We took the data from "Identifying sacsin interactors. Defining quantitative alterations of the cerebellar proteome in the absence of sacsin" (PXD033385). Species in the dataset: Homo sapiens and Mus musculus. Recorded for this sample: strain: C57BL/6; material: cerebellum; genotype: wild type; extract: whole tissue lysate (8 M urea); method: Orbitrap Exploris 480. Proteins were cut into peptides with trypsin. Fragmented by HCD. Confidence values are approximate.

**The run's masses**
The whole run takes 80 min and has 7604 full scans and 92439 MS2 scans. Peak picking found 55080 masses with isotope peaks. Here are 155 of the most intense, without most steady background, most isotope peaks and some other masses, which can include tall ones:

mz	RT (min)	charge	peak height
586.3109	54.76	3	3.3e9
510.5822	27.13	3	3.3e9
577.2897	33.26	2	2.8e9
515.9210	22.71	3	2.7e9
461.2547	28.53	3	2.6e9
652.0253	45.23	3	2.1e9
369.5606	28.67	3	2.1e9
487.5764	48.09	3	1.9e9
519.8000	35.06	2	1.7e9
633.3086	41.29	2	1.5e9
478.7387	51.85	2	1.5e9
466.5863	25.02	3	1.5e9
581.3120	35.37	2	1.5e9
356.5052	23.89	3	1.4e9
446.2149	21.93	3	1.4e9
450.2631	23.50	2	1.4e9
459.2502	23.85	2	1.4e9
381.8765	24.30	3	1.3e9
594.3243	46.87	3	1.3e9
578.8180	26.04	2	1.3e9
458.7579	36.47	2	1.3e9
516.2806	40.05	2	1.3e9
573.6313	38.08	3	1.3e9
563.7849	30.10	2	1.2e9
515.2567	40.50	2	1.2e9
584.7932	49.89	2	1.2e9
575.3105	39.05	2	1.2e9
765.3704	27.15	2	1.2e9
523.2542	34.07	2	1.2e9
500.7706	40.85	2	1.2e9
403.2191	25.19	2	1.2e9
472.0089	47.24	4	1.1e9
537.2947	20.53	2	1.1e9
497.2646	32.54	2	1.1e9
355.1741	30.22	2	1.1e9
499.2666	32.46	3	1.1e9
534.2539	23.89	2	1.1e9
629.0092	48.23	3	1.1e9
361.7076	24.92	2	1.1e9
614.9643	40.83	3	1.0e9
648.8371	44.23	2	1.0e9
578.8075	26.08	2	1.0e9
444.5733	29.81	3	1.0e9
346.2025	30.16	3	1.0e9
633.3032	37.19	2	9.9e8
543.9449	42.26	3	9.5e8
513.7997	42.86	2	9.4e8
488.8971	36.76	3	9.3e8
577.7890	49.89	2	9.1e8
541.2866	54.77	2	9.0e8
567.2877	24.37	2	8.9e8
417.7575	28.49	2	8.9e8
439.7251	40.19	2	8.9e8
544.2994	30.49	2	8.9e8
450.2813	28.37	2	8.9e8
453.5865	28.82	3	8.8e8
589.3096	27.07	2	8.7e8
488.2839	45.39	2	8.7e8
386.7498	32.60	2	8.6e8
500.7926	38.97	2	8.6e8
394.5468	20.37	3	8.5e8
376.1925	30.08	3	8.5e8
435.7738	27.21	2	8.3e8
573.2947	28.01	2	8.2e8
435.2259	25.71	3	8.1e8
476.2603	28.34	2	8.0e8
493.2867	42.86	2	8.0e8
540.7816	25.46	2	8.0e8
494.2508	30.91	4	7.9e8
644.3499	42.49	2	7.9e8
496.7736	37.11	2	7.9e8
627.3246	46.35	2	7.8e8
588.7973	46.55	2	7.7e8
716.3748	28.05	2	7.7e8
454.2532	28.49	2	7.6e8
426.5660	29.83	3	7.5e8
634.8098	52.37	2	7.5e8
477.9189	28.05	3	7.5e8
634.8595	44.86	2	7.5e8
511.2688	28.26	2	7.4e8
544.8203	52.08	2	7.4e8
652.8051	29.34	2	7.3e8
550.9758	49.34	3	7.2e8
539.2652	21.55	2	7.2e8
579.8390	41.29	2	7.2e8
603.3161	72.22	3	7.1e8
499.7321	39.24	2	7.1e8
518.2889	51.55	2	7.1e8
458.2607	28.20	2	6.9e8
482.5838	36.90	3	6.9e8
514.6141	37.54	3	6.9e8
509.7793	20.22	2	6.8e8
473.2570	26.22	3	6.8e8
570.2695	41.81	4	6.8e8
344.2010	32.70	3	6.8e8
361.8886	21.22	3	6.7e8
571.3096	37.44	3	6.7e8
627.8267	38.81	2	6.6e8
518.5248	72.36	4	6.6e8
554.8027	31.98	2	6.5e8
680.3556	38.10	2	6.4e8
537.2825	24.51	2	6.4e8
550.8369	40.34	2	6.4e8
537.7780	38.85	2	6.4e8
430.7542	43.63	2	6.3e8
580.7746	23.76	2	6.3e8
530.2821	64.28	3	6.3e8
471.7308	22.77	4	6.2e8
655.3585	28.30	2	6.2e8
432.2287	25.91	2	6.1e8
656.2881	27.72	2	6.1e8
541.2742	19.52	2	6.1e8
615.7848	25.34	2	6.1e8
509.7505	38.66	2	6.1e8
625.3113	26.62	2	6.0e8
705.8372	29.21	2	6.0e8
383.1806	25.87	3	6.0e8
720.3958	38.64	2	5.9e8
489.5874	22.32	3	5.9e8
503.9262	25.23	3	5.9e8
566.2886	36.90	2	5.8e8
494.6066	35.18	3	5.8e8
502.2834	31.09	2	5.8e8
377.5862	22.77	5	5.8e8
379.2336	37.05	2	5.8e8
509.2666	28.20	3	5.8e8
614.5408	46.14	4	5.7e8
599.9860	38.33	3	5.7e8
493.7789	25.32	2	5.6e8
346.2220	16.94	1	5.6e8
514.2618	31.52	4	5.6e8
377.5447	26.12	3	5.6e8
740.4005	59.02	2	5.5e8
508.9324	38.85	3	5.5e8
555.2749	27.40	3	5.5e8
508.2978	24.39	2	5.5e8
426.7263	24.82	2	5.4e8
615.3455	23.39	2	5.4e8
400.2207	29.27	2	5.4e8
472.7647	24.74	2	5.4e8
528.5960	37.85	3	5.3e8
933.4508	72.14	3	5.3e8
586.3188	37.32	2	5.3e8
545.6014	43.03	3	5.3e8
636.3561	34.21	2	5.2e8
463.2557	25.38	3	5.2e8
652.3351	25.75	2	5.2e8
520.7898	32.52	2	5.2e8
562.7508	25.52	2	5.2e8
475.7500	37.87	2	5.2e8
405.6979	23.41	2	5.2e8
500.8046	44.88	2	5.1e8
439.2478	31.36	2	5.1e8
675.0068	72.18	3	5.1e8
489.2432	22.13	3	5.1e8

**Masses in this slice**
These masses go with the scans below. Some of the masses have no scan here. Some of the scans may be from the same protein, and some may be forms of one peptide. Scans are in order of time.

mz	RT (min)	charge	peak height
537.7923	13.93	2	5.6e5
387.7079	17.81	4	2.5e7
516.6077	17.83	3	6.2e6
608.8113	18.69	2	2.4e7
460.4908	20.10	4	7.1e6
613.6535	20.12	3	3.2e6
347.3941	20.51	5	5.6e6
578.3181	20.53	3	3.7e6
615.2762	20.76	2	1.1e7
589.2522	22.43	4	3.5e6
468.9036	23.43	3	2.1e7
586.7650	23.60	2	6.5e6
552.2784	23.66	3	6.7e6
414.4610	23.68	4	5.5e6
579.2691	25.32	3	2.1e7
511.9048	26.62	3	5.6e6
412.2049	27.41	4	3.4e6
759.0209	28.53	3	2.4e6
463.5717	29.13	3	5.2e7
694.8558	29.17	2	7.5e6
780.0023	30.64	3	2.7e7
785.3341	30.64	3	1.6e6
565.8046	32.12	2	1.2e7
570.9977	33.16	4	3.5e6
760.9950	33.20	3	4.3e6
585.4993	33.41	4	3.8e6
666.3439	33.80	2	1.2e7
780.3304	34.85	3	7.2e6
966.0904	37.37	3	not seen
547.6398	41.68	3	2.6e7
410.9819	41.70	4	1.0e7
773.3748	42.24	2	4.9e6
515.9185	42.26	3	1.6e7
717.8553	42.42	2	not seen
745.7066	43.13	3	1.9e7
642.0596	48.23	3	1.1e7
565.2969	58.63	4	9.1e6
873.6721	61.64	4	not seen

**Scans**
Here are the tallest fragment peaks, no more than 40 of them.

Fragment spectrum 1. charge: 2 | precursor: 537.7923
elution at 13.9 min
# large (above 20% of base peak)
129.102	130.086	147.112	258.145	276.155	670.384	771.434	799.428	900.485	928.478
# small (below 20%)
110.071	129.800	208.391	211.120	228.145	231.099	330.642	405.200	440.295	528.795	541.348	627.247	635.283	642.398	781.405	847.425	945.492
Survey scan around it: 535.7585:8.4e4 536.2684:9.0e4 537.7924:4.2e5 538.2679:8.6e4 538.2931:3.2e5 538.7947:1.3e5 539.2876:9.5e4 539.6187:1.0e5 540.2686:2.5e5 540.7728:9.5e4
Peak annotations:
  129.102 y1-H2O
  130.086 y1-NH3
  147.112 y1
  211.120 b2-NH3
  228.145 b2
  231.099 int TE
  258.145 y2-H2O
  276.155 y2
  405.200 y3
  440.295 b4
  528.795 parent-H2O++
  541.348 b5
  635.283 y5
  670.384 b6
  771.434 a7
  781.405 b7-H2O
  799.428 b7
  847.425 y7
  928.478 b8
Candidates, best first:
* ARVITEEEK	99%

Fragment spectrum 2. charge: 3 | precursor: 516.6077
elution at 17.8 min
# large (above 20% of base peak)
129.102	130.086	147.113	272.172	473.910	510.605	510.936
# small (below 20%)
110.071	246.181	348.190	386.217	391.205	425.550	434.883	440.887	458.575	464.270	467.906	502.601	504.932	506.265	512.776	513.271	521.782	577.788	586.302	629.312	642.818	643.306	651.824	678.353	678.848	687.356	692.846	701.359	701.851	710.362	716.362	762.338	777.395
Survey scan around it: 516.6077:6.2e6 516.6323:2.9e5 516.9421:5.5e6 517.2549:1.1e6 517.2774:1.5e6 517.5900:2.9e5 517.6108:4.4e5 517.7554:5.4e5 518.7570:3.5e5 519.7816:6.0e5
Peak annotations:
  129.102 y1-H2O
  130.086 y1-NH3
  147.113 y1
  246.181 y2
  386.217 b6++
  464.270 b7++
  506.265 y4
  510.605 parent-H2O+++
  510.936 parent-NH3+++
  512.776 b8-H2O++
  513.271 b8-NH3++
  521.782 b8++
  577.788 b9-NH3++
  586.302 b9++
  642.818 b10-H2O++
  643.306 b10-NH3++
  651.824 b10++
  692.846 b11-NH3++
  701.359 b11++
  716.362 y11-NH3++
  777.395 y6
Candidates, best first:
* VFRPRDRDEMVK	99%

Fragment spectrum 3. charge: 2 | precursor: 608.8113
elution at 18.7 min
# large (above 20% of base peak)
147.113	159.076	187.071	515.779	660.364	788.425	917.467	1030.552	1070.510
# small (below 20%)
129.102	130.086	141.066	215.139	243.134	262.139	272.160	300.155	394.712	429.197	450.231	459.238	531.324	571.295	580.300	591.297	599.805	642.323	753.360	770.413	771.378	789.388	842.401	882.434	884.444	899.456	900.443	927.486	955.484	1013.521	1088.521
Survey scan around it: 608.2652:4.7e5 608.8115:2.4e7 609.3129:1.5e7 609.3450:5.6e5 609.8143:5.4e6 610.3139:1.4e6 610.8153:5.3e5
Peak annotations:
  129.102 y1-H2O
  130.086 y1-NH3
  147.113 y1
  159.076 a2
  187.071 b2
  215.139 int EI-CO
  243.134 int EI
  262.139 y2
  272.160 a3
  300.155 b3
  394.712 y6++
  429.197 b4
  450.231 y7-H2O++
  459.238 y7++
  515.779 y8++
  531.324 y4
  571.295 y9-H2O++
  580.300 y9++
  599.805 parent-H2O++
  660.364 y5
  770.413 y6-H2O
  788.425 y6
  842.401 b7
  899.456 y7-H2O
  900.443 y7-NH3
  917.467 y7
  927.486 a8
  955.484 b8
  1013.521 y8-NH3
  1030.552 y8
  1070.510 b9
Candidates, best first:
* GEIEQERLDK	50%
* GEIEQERIDK	50%
The I/L forms fit the peaks equally well.

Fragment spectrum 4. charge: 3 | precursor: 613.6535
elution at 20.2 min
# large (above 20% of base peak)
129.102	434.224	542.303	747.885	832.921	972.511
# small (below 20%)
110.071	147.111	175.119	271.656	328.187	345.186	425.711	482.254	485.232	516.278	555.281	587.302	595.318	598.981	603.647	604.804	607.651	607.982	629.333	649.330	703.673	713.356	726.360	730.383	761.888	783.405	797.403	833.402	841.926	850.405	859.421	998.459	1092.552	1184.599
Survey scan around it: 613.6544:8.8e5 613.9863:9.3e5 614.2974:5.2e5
Peak annotations:
  175.119 y1
  271.656 y6++
  328.187 b6++
  345.186 b3
  425.711 b8-NH3++
  434.224 b8++
  482.254 b9-NH3++
  542.303 y6
  555.281 b10++
  607.651 parent-H2O+++
  607.982 parent-NH3+++
  629.333 y7
  649.330 b12++
  713.356 y8-NH3
  726.360 b14++
  730.383 y8
  747.885 y15++
  761.888 b15++
  797.403 b16++
  832.921 b17++
  850.405 b8-NH3
  859.421 y9
  972.511 y10
  1092.552 b10-NH3
  1184.599 y12
Candidates, best first:
* STRGPRPDLETSPGAAAR	99%

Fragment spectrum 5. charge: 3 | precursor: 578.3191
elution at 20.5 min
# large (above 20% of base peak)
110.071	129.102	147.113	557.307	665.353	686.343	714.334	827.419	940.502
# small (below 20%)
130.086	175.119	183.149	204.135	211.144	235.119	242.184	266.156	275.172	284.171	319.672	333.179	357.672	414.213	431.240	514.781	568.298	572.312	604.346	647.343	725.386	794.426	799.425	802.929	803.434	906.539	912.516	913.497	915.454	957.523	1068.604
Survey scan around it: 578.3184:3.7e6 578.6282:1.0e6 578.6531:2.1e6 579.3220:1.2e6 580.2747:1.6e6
Peak annotations:
  110.071 imm. H
  129.102 y1-H2O
  130.086 y1-NH3
  147.113 y1
  235.119 int PH
  242.184 int LK
  284.171 y2
  333.179 y5++
  357.672 b7++
  414.213 b8++
  431.240 y3
  568.298 y4
  572.312 parent-H2O+++
  604.346 y10++
  665.353 y5
  686.343 a7
  714.334 b7
  725.386 b13++
  799.425 a8
  827.419 b8
  940.502 b9
  1068.604 b10
Candidates, best first:
* APSRNGMILKPHFHK	99%

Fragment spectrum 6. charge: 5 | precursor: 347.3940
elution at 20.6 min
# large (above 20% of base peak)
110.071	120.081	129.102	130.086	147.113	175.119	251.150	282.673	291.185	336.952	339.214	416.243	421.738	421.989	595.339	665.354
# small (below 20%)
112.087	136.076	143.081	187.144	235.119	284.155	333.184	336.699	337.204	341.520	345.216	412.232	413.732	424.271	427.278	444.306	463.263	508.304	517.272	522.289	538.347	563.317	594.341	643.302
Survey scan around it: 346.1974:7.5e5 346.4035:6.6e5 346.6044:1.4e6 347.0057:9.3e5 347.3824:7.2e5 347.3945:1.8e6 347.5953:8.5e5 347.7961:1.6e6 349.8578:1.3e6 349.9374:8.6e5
The same neutral mass as scan 5, in a different charge state and at about the same time. Recurring here: scan 5's y1, y5 and y5++.
Peak annotations:
  110.071 imm. H
  112.087 imm. R-NH3
  120.081 imm. F
  129.102 y1-H2O
  130.086 y1-NH3
  147.113 y1
  333.184 y5++
  412.232 b4
  522.289 y13+++
  643.302 int PSRNGM
  665.354 y5
Candidates, best first:
* APSRNGMILKPHFHK	90%

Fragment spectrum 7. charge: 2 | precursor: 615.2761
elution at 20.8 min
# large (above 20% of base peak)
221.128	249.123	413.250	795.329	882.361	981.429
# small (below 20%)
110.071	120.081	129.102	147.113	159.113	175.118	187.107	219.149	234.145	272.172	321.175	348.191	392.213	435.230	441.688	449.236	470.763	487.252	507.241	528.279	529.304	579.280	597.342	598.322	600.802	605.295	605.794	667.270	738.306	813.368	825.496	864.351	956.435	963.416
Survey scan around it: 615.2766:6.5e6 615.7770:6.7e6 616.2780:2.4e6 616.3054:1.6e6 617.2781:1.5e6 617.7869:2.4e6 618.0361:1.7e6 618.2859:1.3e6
Peak annotations:
  120.081 imm. F
  129.102 y1-H2O
  147.113 y1
  159.113 int VS-CO
  187.107 int VS
  221.128 a2
  234.145 y2
  249.123 b2
  321.175 y3
  348.191 b3
  392.213 y4
  441.688 y9++
  507.241 y5
  667.270 y6
  738.306 y7
  795.329 y8
  864.351 y9-H2O
  882.361 y9
  963.416 y10-H2O
  981.429 y10
Candidates, best first:
* TFVSGAC[Carbamidomethyl]DASSK	99%

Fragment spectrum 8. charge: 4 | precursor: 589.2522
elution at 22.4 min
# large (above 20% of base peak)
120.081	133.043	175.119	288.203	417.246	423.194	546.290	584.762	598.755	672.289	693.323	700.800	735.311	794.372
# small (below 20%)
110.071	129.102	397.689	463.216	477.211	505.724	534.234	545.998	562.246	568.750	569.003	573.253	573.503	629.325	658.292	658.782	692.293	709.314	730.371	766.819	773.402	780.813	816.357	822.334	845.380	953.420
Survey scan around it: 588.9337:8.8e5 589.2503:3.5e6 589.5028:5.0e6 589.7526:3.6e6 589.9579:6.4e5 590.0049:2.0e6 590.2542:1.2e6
Peak annotations:
  110.071 imm. H
  120.081 imm. F
  133.043 imm. C(cam)
  175.119 y1
  288.203 y2
  397.689 y6++
  417.246 y3
  477.211 b8++
  505.724 b9++
  534.234 b10++
  546.290 y4
  573.253 parent-CH4SO++++
  573.503 parent-CH4SO++++ isotope
  598.755 b11++
  629.325 y5-CH4SO
  672.289 b12++
  692.293 b13-NH3++
  693.323 y5
  700.800 b13++
  730.371 y6-CH4SO
  780.813 b14++
  794.372 y6
  816.357 b7
  822.334 b15-H2O++
  953.420 b8
Candidates, best first:
* NQRNESSHGGEFGC[Carbamidomethyl]TM[Oxidation]EELR	99%

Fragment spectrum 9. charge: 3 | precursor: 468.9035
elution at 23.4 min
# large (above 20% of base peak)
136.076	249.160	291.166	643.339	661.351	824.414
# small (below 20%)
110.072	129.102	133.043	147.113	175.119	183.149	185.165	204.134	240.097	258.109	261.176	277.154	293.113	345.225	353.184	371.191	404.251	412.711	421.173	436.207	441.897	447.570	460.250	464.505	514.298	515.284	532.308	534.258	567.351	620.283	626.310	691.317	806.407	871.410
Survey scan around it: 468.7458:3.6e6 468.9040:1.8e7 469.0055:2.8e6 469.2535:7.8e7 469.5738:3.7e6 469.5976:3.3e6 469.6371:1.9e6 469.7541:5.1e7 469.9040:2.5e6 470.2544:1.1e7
Peak annotations:
  133.043 imm. C(cam)
  175.119 y1
  345.225 y3
  447.570 parent-CH4SO+++
  460.250 y4
  567.351 b5
  620.283 y5
  691.317 y6
  871.410 y8-CH4SO
Candidates, best first:
* KVIEPM[Oxidation]AC[Carbamidomethyl]DGLR	90%

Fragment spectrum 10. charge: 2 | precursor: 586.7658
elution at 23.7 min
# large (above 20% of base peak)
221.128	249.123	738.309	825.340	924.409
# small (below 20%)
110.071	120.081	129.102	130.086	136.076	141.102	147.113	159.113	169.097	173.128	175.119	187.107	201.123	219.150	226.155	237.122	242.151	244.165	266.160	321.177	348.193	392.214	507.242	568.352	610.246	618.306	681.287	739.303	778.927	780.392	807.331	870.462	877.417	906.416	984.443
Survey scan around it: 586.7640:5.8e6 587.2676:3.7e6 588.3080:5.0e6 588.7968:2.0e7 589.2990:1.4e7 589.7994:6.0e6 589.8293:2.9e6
Compared with scan 7, the neutral mass is about 57.02 Da lighter. The peaks in common include that scan's b2, b3, y1, y3, y4 and y5. Moved by the same mass: that scan's y6 to 610.246, y7 to 681.287, y8 to 738.309, y9 to 825.340, y10 to 924.409.
Peak annotations:
  120.081 imm. F
  129.102 y1-H2O
  130.086 y1-NH3
  147.113 y1
  159.113 int VS-CO
  169.097 int VS-H2O
  187.107 int VS
  221.128 a2
  249.123 b2
  321.177 y3
  348.193 b3
  392.214 y4
  507.242 y5
  610.246 y6
  681.287 y7
  738.309 y8
  807.331 y9-H2O
  825.340 y9
  924.409 y10
Candidates, best first:
* TFVSGACDASSK	99%

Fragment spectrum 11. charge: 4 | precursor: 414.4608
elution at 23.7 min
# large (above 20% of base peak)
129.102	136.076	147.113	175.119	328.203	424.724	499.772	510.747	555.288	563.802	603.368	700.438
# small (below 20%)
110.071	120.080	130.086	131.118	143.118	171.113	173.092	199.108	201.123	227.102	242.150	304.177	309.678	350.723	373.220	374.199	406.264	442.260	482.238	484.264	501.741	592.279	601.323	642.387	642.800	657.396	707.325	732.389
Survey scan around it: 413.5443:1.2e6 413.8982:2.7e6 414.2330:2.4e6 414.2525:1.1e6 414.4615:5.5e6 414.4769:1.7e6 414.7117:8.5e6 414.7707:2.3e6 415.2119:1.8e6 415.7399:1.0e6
Peak annotations:
  136.076 imm. Y
  175.119 y1
  309.678 y5++
  374.199 y6++
  424.724 y7++
  482.238 y8++
  501.741 y9-H2O++
  510.747 y9++
  592.279 y10++
  601.323 y5-NH3
  642.800 y11++
  707.325 y12++
Candidates, best first:
* IKETYGDTEAICRR	99%

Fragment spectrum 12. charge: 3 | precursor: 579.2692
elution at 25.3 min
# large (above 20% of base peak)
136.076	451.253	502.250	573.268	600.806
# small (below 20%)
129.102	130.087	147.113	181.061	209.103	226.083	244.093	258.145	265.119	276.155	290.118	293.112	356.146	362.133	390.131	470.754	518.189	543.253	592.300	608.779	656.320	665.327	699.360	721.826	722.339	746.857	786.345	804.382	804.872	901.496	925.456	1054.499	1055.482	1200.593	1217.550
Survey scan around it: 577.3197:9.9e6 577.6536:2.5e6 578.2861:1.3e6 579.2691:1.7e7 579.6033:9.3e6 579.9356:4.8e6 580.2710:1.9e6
Peak annotations:
  129.102 y1-H2O
  130.087 y1-NH3
  136.076 imm. Y
  147.113 y1
  226.083 b2-H2O
  244.093 b2
  258.145 y2-H2O
  265.119 int YE-CO
  276.155 y2
  293.112 int YE
  356.146 int PEE
  390.131 b3-NH3
  502.250 y4
  518.189 b4-H2O
  543.253 b9-H2O++
  573.268 parent-H2O+++
  600.806 y10++
  608.779 b10-H2O++
  656.320 y11-H2O++
  665.327 y11++
  699.360 int PVRSQM
  721.826 b12-H2O++
  746.857 y12++
  786.345 b13-H2O++
  1200.593 y10
Candidates, best first:
* QDYEPVRSQMPEEK	99%

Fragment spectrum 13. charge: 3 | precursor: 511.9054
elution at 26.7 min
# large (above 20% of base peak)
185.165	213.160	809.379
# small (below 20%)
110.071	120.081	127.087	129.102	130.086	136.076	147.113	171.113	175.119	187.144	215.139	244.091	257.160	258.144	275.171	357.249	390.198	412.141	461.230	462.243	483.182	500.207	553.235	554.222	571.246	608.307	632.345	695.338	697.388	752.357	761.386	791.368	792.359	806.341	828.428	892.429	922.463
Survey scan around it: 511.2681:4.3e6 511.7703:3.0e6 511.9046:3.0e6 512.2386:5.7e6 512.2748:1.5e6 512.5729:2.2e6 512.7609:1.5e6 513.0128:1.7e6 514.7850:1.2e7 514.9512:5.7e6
Peak annotations:
  129.102 y1-H2O
  130.086 y1-NH3
  147.113 y1
  357.249 y3
  483.182 b5-NH3
  500.207 b5
  553.235 b6-H2O
  554.222 b6-NH3
  571.246 b6
  632.345 y5
  697.388 y6-CH4SO
  761.386 y6
  828.428 y7-CH4SO
  892.429 y7
Candidates, best first:
* QQDGAAAMEM[Oxidation]QPLK	99%
Another precursor seems to contribute: VLGGSFADQK (2+), giving b2 213.160, y2 275.171, y3 390.198, y5 608.307, y6 695.338, y7 752.357, y8 809.379, y9 922.463

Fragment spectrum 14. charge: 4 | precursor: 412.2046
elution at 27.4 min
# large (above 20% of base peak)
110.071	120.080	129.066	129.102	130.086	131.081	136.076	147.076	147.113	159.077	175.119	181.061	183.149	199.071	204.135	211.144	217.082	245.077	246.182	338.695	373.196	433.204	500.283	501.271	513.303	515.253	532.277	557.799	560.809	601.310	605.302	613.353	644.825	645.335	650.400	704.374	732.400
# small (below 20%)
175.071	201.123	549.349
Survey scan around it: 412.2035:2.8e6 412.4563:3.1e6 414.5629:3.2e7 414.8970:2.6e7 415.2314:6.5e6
Peak annotations:
  129.102 y1-H2O
  130.086 y1-NH3
  147.113 y1
  201.123 a2
  557.799 y10++
  601.310 y11++
  644.825 y12++
  732.400 y6
Candidates, best first:
* IDESSLT[Dehydrated]GESDQVRK	25%
* IDESSLTGE[Dehydrated]SDQVRK	10%
* other	65%
The site of the modification is ambiguous.

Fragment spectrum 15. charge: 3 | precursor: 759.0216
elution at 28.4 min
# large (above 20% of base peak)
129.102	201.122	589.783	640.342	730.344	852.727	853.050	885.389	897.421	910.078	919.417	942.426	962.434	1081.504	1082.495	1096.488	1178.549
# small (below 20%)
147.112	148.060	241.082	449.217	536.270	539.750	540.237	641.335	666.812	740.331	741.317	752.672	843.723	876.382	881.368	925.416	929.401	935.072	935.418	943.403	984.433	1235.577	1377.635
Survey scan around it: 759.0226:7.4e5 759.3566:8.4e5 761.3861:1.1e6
Peak annotations:
  449.217 y8++
  539.750 b11-H2O++
  540.237 b11-NH3++
  589.783 y11++
  640.342 y6
  666.812 y13++
  752.672 parent-H2O+++
  885.389 b8
  897.421 y8
  942.426 b9
  1081.504 y10
  1096.488 b11
  1178.549 y11
  1235.577 y12
  1377.635 b14
Candidates, best first:
* GRGWGQQDGPGPPSPC[Carbamidomethyl]PSPSPR via the M+1 peak	90%

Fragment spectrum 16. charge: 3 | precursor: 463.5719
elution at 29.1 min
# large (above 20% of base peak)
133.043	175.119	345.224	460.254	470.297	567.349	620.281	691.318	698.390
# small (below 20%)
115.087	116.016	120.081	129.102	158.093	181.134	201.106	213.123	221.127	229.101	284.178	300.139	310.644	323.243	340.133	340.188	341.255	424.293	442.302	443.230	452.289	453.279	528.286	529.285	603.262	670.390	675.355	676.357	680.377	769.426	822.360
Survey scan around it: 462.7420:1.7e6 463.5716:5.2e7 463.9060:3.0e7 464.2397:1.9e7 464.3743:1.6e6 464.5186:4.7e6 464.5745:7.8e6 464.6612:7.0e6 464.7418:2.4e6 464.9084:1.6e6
Relative to scan 9, this peptide measures about 15.99 Da lighter. Shared peaks include scan 9's b5, y1, y3, y4, y5 and y6.
Peak annotations:
  133.043 imm. C(cam)
  158.093 y1-NH3
  175.119 y1
  201.106 int PM-CO
  229.101 int PM
  284.178 b5++
  300.139 int PMA
  310.644 y5++
  323.243 b3-H2O
  340.188 int IEP
  341.255 b3
  345.224 y3
  442.302 a4
  452.289 b4-H2O
  460.254 y4
  470.297 b4
  567.349 b5
  620.281 y5
  670.390 a6
  680.377 b6-H2O
  691.318 y6
  698.390 b6
  769.426 b7
  822.360 y7
Candidates, best first:
* KVIEPMAC[Carbamidomethyl]DGLR	99%

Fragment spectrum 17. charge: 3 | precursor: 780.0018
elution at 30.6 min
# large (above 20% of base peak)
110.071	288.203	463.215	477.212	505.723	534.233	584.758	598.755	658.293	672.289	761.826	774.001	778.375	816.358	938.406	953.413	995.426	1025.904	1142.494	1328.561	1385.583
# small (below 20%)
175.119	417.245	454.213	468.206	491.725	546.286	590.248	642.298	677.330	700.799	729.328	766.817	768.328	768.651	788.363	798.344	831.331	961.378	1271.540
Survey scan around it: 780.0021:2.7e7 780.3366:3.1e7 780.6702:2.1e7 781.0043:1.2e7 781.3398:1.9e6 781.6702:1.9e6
Compared with scan 8, this peptide measures about 16.00 Da lighter. Recurring here: that scan's b10++, b11++, b12++, b13++, y1, y2, y3 and y4. Moved by the same mass: scan 8's y5 to 677.330, y6 to 778.375.
Peak annotations:
  110.071 imm. H
  175.119 y1
  288.203 y2
  417.245 y3
  468.206 b8-H2O++
  477.212 b8++
  505.723 b9++
  534.233 b10++
  546.286 y4
  598.755 b11++
  642.298 b5
  672.289 b12++
  677.330 y5
  700.799 b13++
  729.328 b6
  761.826 y13++
  774.001 parent-H2O+++
  778.375 y6
  788.363 a7
  798.344 b7-H2O
  816.358 b7
  831.331 b15++
  938.406 y7
  953.413 b8
  961.378 b17++
  995.426 y8
  1025.904 b18++
  1142.494 y9
  1271.540 y10
  1328.561 y11
  1385.583 y12
Candidates, best first:
* NQRNESSHGGEFGC[Carbamidomethyl]TMEELR	99%

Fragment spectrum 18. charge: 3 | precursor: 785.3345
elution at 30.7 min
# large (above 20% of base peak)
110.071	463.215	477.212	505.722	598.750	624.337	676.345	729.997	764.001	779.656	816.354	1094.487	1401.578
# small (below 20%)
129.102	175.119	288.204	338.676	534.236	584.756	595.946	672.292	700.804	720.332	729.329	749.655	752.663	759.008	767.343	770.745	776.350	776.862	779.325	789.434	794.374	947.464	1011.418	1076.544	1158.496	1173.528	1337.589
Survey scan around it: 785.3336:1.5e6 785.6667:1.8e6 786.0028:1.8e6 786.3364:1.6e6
The same neutral mass as scan 8, in a different charge state, but 8 min later. The peaks in common include that scan's b9++, b10++, b11++, b12++, b13++, y1, y2 and y6.
Peak annotations:
  110.071 imm. H
  175.119 y1
  288.204 y2
  477.212 b8++
  505.722 b9++
  534.236 b10++
  598.750 b11++
  672.292 b12++
  700.804 b13++
  729.329 b6
  764.001 parent-CH4SO+++
  776.350 y6-H2O
  779.325 parent-H2O+++
  779.656 parent-NH3+++
  794.374 y6
  816.354 b7
  1011.418 y8
  1094.487 y9-CH4SO
  1158.496 y9
  1401.578 y12
Candidates, best first:
* NQRNESSHGGEFGC[Carbamidomethyl]TM[Oxidation]EELR	99%

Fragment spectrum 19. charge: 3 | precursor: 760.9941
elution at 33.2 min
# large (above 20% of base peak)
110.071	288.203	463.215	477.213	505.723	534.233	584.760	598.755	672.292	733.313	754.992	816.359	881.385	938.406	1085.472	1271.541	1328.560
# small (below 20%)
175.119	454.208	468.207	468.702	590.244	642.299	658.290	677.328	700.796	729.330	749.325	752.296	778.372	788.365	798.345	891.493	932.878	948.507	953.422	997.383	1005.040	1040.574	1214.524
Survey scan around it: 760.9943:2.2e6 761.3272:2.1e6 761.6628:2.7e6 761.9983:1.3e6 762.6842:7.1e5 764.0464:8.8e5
Against scan 17, the neutral mass is about 57.02 Da lighter. The peaks in common include scan 17's b10++, b11++, b12++, b13++, y1, y2, y5 and y6. Shifted by that mass, divided by the ion's charge: that scan's b17++ to 932.878, b18++ to 997.383, y7 to 881.385, y8 to 938.406, y9 to 1085.472.
Peak annotations:
  110.071 imm. H
  175.119 y1
  288.203 y2
  468.207 b8-H2O++
  468.702 b8-NH3++
  477.213 b8++
  505.723 b9++
  534.233 b10++
  590.244 b11-NH3++
  598.755 b11++
  642.299 b5
  672.292 b12++
  677.328 y5
  700.796 b13++
  729.330 b6
  733.313 y13++
  752.296 b14++
  754.992 parent-H2O+++
  778.372 y6
  788.365 a7
  798.345 b7-H2O
  816.359 b7
  881.385 y7
  932.878 b17++
  938.406 y8
  953.422 b8
  997.383 b18++
  1085.472 y9
  1214.524 y10
  1271.541 y11
  1328.560 y12
Candidates, best first:
* NQRNESSHGGEFGCTMEELR	99%

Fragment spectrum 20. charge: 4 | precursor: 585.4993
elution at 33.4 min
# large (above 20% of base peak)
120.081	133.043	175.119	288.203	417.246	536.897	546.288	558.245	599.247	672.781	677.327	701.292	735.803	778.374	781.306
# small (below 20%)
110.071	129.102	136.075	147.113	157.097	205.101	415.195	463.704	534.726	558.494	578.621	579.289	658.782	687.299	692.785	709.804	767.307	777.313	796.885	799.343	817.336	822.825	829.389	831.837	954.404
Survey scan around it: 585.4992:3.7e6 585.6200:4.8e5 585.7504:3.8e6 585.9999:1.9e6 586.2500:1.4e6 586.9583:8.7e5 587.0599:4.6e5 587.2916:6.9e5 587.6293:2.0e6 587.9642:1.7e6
Peak annotations:
  110.071 imm. H
  120.081 imm. F
  133.043 imm. C(cam)
  175.119 y1
  288.203 y2
  417.246 y3
  534.726 b10++
  546.288 y4
  599.247 b11++
  672.781 b12++
  677.327 y5
  692.785 b13-NH3++
  701.292 b13++
  778.374 y6
  781.306 b14++
  817.336 b7
  822.825 b15-H2O++
  831.837 b15++
  954.404 b8
Candidates, best first:
* N[Deamidated]QRNESSHGGEFGC[Carbamidomethyl]TMEELR	45%
* NQRN[Deamidated]ESSHGGEFGC[Carbamidomethyl]TMEELR	35%
* NQ[Deamidated]RNESSHGGEFGC[Carbamidomethyl]TMEELR	10%
The site of the modification is ambiguous.

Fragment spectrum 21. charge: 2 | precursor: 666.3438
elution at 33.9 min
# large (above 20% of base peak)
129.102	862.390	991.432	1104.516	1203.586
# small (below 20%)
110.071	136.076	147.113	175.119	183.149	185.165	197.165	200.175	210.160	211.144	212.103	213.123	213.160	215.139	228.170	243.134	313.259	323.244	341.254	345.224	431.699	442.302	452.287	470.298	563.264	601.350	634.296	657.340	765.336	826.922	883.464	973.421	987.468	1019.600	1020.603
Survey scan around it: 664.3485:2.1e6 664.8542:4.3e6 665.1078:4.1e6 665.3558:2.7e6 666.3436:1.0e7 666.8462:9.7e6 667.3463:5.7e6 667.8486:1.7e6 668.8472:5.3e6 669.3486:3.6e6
Compared with scan 16, the neutral mass is about 57.02 Da lighter. Recurring here: scan 16's b3, b4, y1 and y3. Shifted by that mass: scan 16's y5 to 563.264, y6 to 634.296, y7 to 765.336.
Peak annotations:
  175.119 y1
  185.165 int VI-CO
  200.175 a2
  210.160 b2-H2O
  211.144 b2-NH3
  213.160 int VI
  215.139 int IE-CO
  228.170 b2
  243.134 int IE
  313.259 a3
  323.244 b3-H2O
  341.254 b3
  345.224 y3
  431.699 y8++
  442.302 a4
  452.287 b4-H2O
  470.298 b4
  563.264 y5
  634.296 y6
  657.340 parent-H2O++
  765.336 y7
  862.390 y8
  973.421 y9-H2O
  987.468 b9
  991.432 y9
  1104.516 y10
  1203.586 y11
Candidates, best first:
* KVIEPMACDGLR	99%

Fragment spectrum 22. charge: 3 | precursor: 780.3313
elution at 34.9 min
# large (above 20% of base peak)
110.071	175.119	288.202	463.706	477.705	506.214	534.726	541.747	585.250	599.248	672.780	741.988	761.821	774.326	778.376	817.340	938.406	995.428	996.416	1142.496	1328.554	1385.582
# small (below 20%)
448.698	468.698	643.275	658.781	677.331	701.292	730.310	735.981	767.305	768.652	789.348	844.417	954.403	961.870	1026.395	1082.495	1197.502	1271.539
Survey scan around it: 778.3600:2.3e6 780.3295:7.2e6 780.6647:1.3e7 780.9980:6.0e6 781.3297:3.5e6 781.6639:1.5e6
Relative to scan 17, this peptide measures about 0.99 Da heavier. Shared peaks include that scan's y6, y7, y8, y9, y10, y11, y12 and y13++. Shifted by that mass, divided by the ion's charge: scan 17's b5 to 643.275, b6 to 730.310, b7 to 817.340, b8 to 954.403, b8++ to 477.705.
Peak annotations:
  110.071 imm. H
  175.119 y1
  288.202 y2
  468.698 b8-H2O++
  477.705 b8++
  506.214 b9++
  534.726 b10++
  599.248 b11++
  643.275 b5
  672.780 b12++
  677.331 y5
  701.292 b13++
  730.310 b6
  761.821 y13++
  774.326 parent-H2O+++
  778.376 y6
  789.348 a7
  817.340 b7
  938.406 y7
  954.403 b8
  961.870 b17++
  995.428 y8
  1026.395 b18++
  1142.496 y9
  1271.539 y10
  1328.554 y11
  1385.582 y12
Candidates, best first:
* NQRN[Deamidated]ESSHGGEFGC[Carbamidomethyl]TMEELR	65%
* NQ[Deamidated]RNESSHGGEFGC[Carbamidomethyl]TMEELR	20%
* N[Deamidated]QRNESSHGGEFGC[Carbamidomethyl]TMEELR	15%
The site of the modification is ambiguous.

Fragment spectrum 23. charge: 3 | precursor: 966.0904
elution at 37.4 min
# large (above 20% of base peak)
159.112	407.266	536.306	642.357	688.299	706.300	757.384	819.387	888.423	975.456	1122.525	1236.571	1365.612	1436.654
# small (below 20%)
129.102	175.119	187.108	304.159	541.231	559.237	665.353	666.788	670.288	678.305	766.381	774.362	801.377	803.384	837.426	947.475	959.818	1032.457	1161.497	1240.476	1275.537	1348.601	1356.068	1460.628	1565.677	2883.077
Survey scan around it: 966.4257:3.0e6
Peak annotations:
  159.112 a2
  175.119 y1
  187.108 b2
  304.159 y2
  642.357 y5
  666.788 b13++
  757.384 y6
  803.384 b8
  888.423 y7
  975.456 y8
  1032.457 b10
  1122.525 y9
  1161.497 b11
  1236.571 y10
  1275.537 b12
  1348.601 y11-NH3
  1365.612 y11
  1436.654 y12
  1460.628 b14
Candidates, best first:
* SVGSNKTENDENGQAENFSMDPQLER	99%

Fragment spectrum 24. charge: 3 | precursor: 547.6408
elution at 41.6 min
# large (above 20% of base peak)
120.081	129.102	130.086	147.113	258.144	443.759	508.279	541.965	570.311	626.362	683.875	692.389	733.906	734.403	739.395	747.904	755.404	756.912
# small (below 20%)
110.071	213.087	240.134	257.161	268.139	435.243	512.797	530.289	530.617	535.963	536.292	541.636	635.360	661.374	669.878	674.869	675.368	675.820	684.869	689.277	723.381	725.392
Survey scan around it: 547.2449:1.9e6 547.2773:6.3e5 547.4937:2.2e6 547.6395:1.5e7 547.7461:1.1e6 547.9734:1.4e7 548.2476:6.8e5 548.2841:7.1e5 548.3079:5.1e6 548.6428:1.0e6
Peak annotations:
  129.102 y1-H2O
  130.086 y1-NH3
  147.113 y1
  257.161 y2-H2O
  258.144 y2-NH3
  268.139 b2-NH3
  435.243 y7-NH3++
  443.759 y7++
  508.279 y8++
  512.797 b8++
  541.636 parent-H2O+++
  541.965 parent-NH3+++
  570.311 b9++
  626.362 b5
  669.878 y11-H2O++
  674.869 b11-H2O++
  675.368 b11-NH3++
  683.875 b11++
  739.395 b12-NH3++
  747.904 b12++
  755.404 b6
Candidates, best first:
* QRIIDEIRDLNQK	99%

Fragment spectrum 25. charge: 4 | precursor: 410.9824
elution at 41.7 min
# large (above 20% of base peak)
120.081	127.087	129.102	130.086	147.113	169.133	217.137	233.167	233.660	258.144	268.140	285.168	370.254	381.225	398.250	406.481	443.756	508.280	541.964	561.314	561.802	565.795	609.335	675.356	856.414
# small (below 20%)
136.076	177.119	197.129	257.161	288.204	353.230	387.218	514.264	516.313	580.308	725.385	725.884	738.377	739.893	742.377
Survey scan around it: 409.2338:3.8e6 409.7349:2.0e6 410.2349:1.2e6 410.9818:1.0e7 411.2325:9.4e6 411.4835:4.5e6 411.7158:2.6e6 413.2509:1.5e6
Same neutral mass as scan 24, in a different charge state and at about the same time. Recurring here: that scan's y1, y7++ and y8++.
Peak annotations:
  129.102 y1-H2O
  130.086 y1-NH3
  147.113 y1
  257.161 y2-H2O
  258.144 y2-NH3
  268.140 b2-NH3
  285.168 b2
  370.254 a3
  381.225 b3-NH3
  387.218 y6++
  398.250 b3
  406.481 parent-H2O++++
  443.756 y7++
  508.280 y8++
  514.264 int DEIR
  561.314 b9-H2O++
  561.802 b9-NH3++
  565.795 y9++
  609.335 b5-NH3
  675.356 b11-NH3++
  738.377 b6-NH3
Candidates, best first:
* QRIIDEIRDLNQK	99%

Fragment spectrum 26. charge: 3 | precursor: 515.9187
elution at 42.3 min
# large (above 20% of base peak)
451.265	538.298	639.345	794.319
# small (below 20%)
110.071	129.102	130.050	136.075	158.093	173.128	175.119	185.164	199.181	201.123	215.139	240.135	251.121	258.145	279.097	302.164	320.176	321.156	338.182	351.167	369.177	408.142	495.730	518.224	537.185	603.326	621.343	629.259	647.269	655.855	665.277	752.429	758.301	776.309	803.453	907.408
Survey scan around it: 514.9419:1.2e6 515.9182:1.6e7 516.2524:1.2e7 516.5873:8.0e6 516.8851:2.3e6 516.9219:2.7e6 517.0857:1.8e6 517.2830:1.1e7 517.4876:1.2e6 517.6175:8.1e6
Peak annotations:
  136.075 imm. Y
  158.093 y1-NH3
  173.128 int SL-CO
  175.119 y1
  201.123 int SL
  215.139 int IT
  240.135 b2-H2O
  258.145 b2
  279.097 int YD
  320.176 y5++
  321.156 y2-NH3
  338.182 y2
  408.142 int YDE
  451.265 y3
  518.224 b4-H2O
  537.185 int YDEE
  538.298 y4
  639.345 y5
  647.269 b5-H2O
  665.277 b5
  752.429 y6
  776.309 b6-H2O
  794.319 b6
  907.408 b7
Candidates, best first:
* EKYDEEITSLYR	99%

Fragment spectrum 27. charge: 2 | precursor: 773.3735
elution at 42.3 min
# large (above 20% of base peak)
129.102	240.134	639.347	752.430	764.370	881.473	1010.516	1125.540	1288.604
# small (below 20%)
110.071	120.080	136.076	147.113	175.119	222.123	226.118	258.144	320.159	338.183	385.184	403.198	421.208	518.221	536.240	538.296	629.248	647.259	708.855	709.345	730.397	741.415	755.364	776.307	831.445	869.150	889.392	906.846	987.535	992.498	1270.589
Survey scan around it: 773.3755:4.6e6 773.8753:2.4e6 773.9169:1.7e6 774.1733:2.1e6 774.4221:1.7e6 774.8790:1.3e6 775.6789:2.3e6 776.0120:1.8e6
The same neutral mass as scan 26, in a different charge state and at about the same time. The peaks in common include that scan's b2, y1, y2, y4, y5 and y6.
Peak annotations:
  136.076 imm. Y
  175.119 y1
  240.134 b2-H2O
  258.144 b2
  338.183 y2
  403.198 b3-H2O
  421.208 b3
  518.221 b4-H2O
  536.240 b4
  538.296 y4
  639.347 y5
  708.855 y11++
  752.430 y6
  764.370 parent-H2O++
  776.307 b6-H2O
  881.473 y7
  889.392 b7-H2O
  992.498 y8-H2O
  1010.516 y8
  1125.540 y9
  1270.589 y10-H2O
  1288.604 y10
Candidates, best first:
* EKYDEEITSLYR	99%

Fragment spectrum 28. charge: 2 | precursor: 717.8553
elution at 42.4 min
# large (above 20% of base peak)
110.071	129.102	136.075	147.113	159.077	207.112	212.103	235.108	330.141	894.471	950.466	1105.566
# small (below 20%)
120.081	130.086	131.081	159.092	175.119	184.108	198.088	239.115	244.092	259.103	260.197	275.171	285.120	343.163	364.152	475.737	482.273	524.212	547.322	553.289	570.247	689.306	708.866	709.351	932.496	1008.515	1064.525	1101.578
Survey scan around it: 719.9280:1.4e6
Peak annotations:
  129.102 y1-H2O
  130.086 y1-NH3
  131.081 a2
  136.075 imm. Y
  147.113 y1
  159.077 b2
  159.092 imm. W
  184.108 int NP-CO
  198.088 b3-H2O
  212.103 int NP
  259.103 int SGN
  260.197 y2
  330.141 b4
  524.212 b6-NH3
  547.322 y4
  553.289 y9++
  894.471 y7
  1008.515 y8
  1105.566 y9
Candidates, best first:
* ASGNPNPSYTWLK	99%

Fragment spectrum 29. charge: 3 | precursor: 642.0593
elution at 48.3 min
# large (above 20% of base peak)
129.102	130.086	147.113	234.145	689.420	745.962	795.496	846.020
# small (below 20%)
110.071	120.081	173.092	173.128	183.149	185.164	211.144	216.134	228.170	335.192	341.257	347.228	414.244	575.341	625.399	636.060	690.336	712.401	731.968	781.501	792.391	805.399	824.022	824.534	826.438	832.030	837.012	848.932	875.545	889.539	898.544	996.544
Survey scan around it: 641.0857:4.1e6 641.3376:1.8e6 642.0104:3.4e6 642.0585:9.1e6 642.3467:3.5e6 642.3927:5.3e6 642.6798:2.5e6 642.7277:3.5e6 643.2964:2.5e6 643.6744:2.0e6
Peak annotations:
  129.102 y1-H2O
  130.086 y1-NH3
  147.113 y1
  183.149 int PL-CO
  211.144 int PL
  216.134 y2-H2O
  234.145 y2
  335.192 y3
  414.244 b8++
  636.060 parent-H2O+++
  689.420 b13++
  745.962 b14++
  795.496 b15++
  837.012 b16-H2O++
  846.020 b16++
  889.539 b17++
Candidates, best first:
* GSGIVTRRPLVLQLVTSK	90%

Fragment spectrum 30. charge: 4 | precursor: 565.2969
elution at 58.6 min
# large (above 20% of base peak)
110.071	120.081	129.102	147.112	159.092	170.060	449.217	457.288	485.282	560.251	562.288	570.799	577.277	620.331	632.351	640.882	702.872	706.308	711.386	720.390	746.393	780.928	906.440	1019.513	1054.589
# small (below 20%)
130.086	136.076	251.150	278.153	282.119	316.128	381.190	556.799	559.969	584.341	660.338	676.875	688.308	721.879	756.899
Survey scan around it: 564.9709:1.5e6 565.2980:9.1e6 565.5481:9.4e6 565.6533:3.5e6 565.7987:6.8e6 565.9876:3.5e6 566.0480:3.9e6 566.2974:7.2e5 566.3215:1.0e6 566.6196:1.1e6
Peak annotations:
  110.071 imm. H
  120.081 imm. F
  129.102 y1-H2O
  130.086 y1-NH3
  147.112 y1
  278.153 y2
  282.119 int GSH
  381.190 int GSHV
  449.217 y4
  457.288 a5
  485.282 b5
  560.251 y5-NH3
  562.288 b11-NH3++
  570.799 b11++
  577.277 y5
  620.331 b12++
  632.351 b6
  676.875 b13++
  688.308 y6-H2O
  711.386 b14-H2O++
  720.390 b14++
  746.393 b7
  756.899 y14++
  906.440 y8
  1019.513 y9
Candidates, best first:
* ARGSIFNLGSHVLSLEQGNMK	99%

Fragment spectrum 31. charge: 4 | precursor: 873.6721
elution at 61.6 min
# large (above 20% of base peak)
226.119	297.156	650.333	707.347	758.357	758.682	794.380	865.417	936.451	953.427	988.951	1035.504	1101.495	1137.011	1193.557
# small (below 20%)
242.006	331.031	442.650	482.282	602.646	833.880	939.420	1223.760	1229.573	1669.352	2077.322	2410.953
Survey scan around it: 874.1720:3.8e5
Peak annotations:
  226.119 int PQ
  297.156 int APQ
  650.333 y6
  707.347 y7
  758.357 b20+++
  794.380 y8
  865.417 y9
  936.451 y10
  953.427 b16++
  988.951 b17++
  1035.504 y11
  1101.495 b19++
  1137.011 b20++
  1193.557 b21++
Candidates, best first:
* PRFC[Carbamidomethyl]QEFQHYPAMGGVAPQALAVAASGPGSSFR	90%

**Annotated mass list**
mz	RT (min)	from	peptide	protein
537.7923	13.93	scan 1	ARVITEEEK	Rpl13
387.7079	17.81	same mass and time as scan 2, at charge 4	VFRPRDRDEMVK	Atp2b2
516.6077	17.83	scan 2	VFRPRDRDEMVK	Atp2b2
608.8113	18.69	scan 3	GEIEQERLDK (I or L uncertain)	Atp2b2 (or a close relative)
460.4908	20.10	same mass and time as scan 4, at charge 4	STRGPRPDLETSPGAAAR	Carmil2
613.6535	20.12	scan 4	STRGPRPDLETSPGAAAR	Carmil2
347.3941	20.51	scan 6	APSRNGMILKPHFHK	Rpl13
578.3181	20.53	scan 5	APSRNGMILKPHFHK	Rpl13
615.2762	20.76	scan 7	TFVSGAC[Carbamidomethyl]DASSK	GNB4
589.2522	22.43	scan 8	NQRNESSHGGEFGC[Carbamidomethyl]TM[Oxidation]EELR	Atp2b2
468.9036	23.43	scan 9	KVIEPM[Oxidation]AC[Carbamidomethyl]DGLR	Atp2b2
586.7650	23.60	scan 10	TFVSGACDASSK	GNB4
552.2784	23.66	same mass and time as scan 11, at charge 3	IKETYGDTEAICRR	Atp2b2
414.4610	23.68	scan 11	IKETYGDTEAICRR	Atp2b2
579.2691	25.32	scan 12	QDYEPVRSQMPEEK	Atp2b2
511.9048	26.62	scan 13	QQDGAAAMEM[Oxidation]QPLK	Atp2b2
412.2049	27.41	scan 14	IDESSLT[Dehydrated]GESDQVRK (only a guess)	Atp2b2, if the peptide is right
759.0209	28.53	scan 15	GRGWGQQDGPGPPSPC[Carbamidomethyl]PSPSPR via the M+1 peak	Carmil2
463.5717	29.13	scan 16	KVIEPMAC[Carbamidomethyl]DGLR	Atp2b2
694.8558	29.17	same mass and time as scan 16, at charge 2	KVIEPMAC[Carbamidomethyl]DGLR	Atp2b2
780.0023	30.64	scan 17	NQRNESSHGGEFGC[Carbamidomethyl]TMEELR	Atp2b2
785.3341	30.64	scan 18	NQRNESSHGGEFGC[Carbamidomethyl]TM[Oxidation]EELR	Atp2b2
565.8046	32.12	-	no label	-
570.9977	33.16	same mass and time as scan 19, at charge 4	NQRNESSHGGEFGCTMEELR	Atp2b2
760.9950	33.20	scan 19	NQRNESSHGGEFGCTMEELR	Atp2b2
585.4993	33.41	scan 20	N[Deamidated]QRNESSHGGEFGC[Carbamidomethyl]TMEELR (site uncertain)	Atp2b2
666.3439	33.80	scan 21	KVIEPMACDGLR	Atp2b2
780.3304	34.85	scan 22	NQRN[Deamidated]ESSHGGEFGC[Carbamidomethyl]TMEELR (site uncertain)	Atp2b2
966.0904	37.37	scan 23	SVGSNKTENDENGQAENFSMDPQLER	Dnm3
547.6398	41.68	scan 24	QRIIDEIRDLNQK	Kif5c
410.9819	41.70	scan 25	QRIIDEIRDLNQK	Kif5c
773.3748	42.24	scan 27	EKYDEEITSLYR	Kif5c
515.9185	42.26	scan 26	EKYDEEITSLYR	Kif5c
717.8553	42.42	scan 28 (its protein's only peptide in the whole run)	ASGNPNPSYTWLK	Cntn6 (rests on one peptide)
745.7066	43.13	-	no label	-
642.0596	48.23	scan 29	GSGIVTRRPLVLQLVTSK	Dnm3
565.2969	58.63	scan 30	ARGSIFNLGSHVLSLEQGNMK	Pzp
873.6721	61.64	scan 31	PRFC[Carbamidomethyl]QEFQHYPAMGGVAPQALAVAASGPGSSFR	Pzp

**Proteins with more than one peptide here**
- Scans 1, 5 and 6: 2 peptides of Large ribosomal subunit protein eL13 (Rpl13, P47963). These scans cover residues 2-16 and 166-174 of its 211 residues.
- Scans 2, 3, 8, 9, 11, 12, 13, 16, 17, 18, 19, 20, 21 and 22: 7 peptides of Plasma membrane calcium-transporting ATPase 2 (Atp2b2, Q9R0K7). These scans cover residues 13-32, 46-59, 305-318, 537-550, 602-625 and 726-735 of its 1198 residues. 1 of the peptides could also come from a close relative. Scan 14 may belong here too.
- Scans 4 and 15: 2 peptides of Capping protein, Arp2/3 and myosin-I linker protein 2 (Carmil2, Q3V3V9). These scans cover residues 997-1014 and 1190-1211 of its 1296 residues.
- Scans 23 and 29: 2 peptides of Dynamin-3 (Dnm3, Q8BZ98). These scans cover residues 60-77 and 626-651 of its 863 residues.
- Scans 24, 25, 26 and 27: 2 peptides of Kinesin heavy chain isoform 5C (Kif5c, P28738). These scans cover residues 414-425 and 728-740 of its 956 residues.
- Scans 30 and 31: 2 peptides of Pregnancy zone protein (Pzp, Q61838). These scans cover residues 500-520 and 686-718 of its 1495 residues.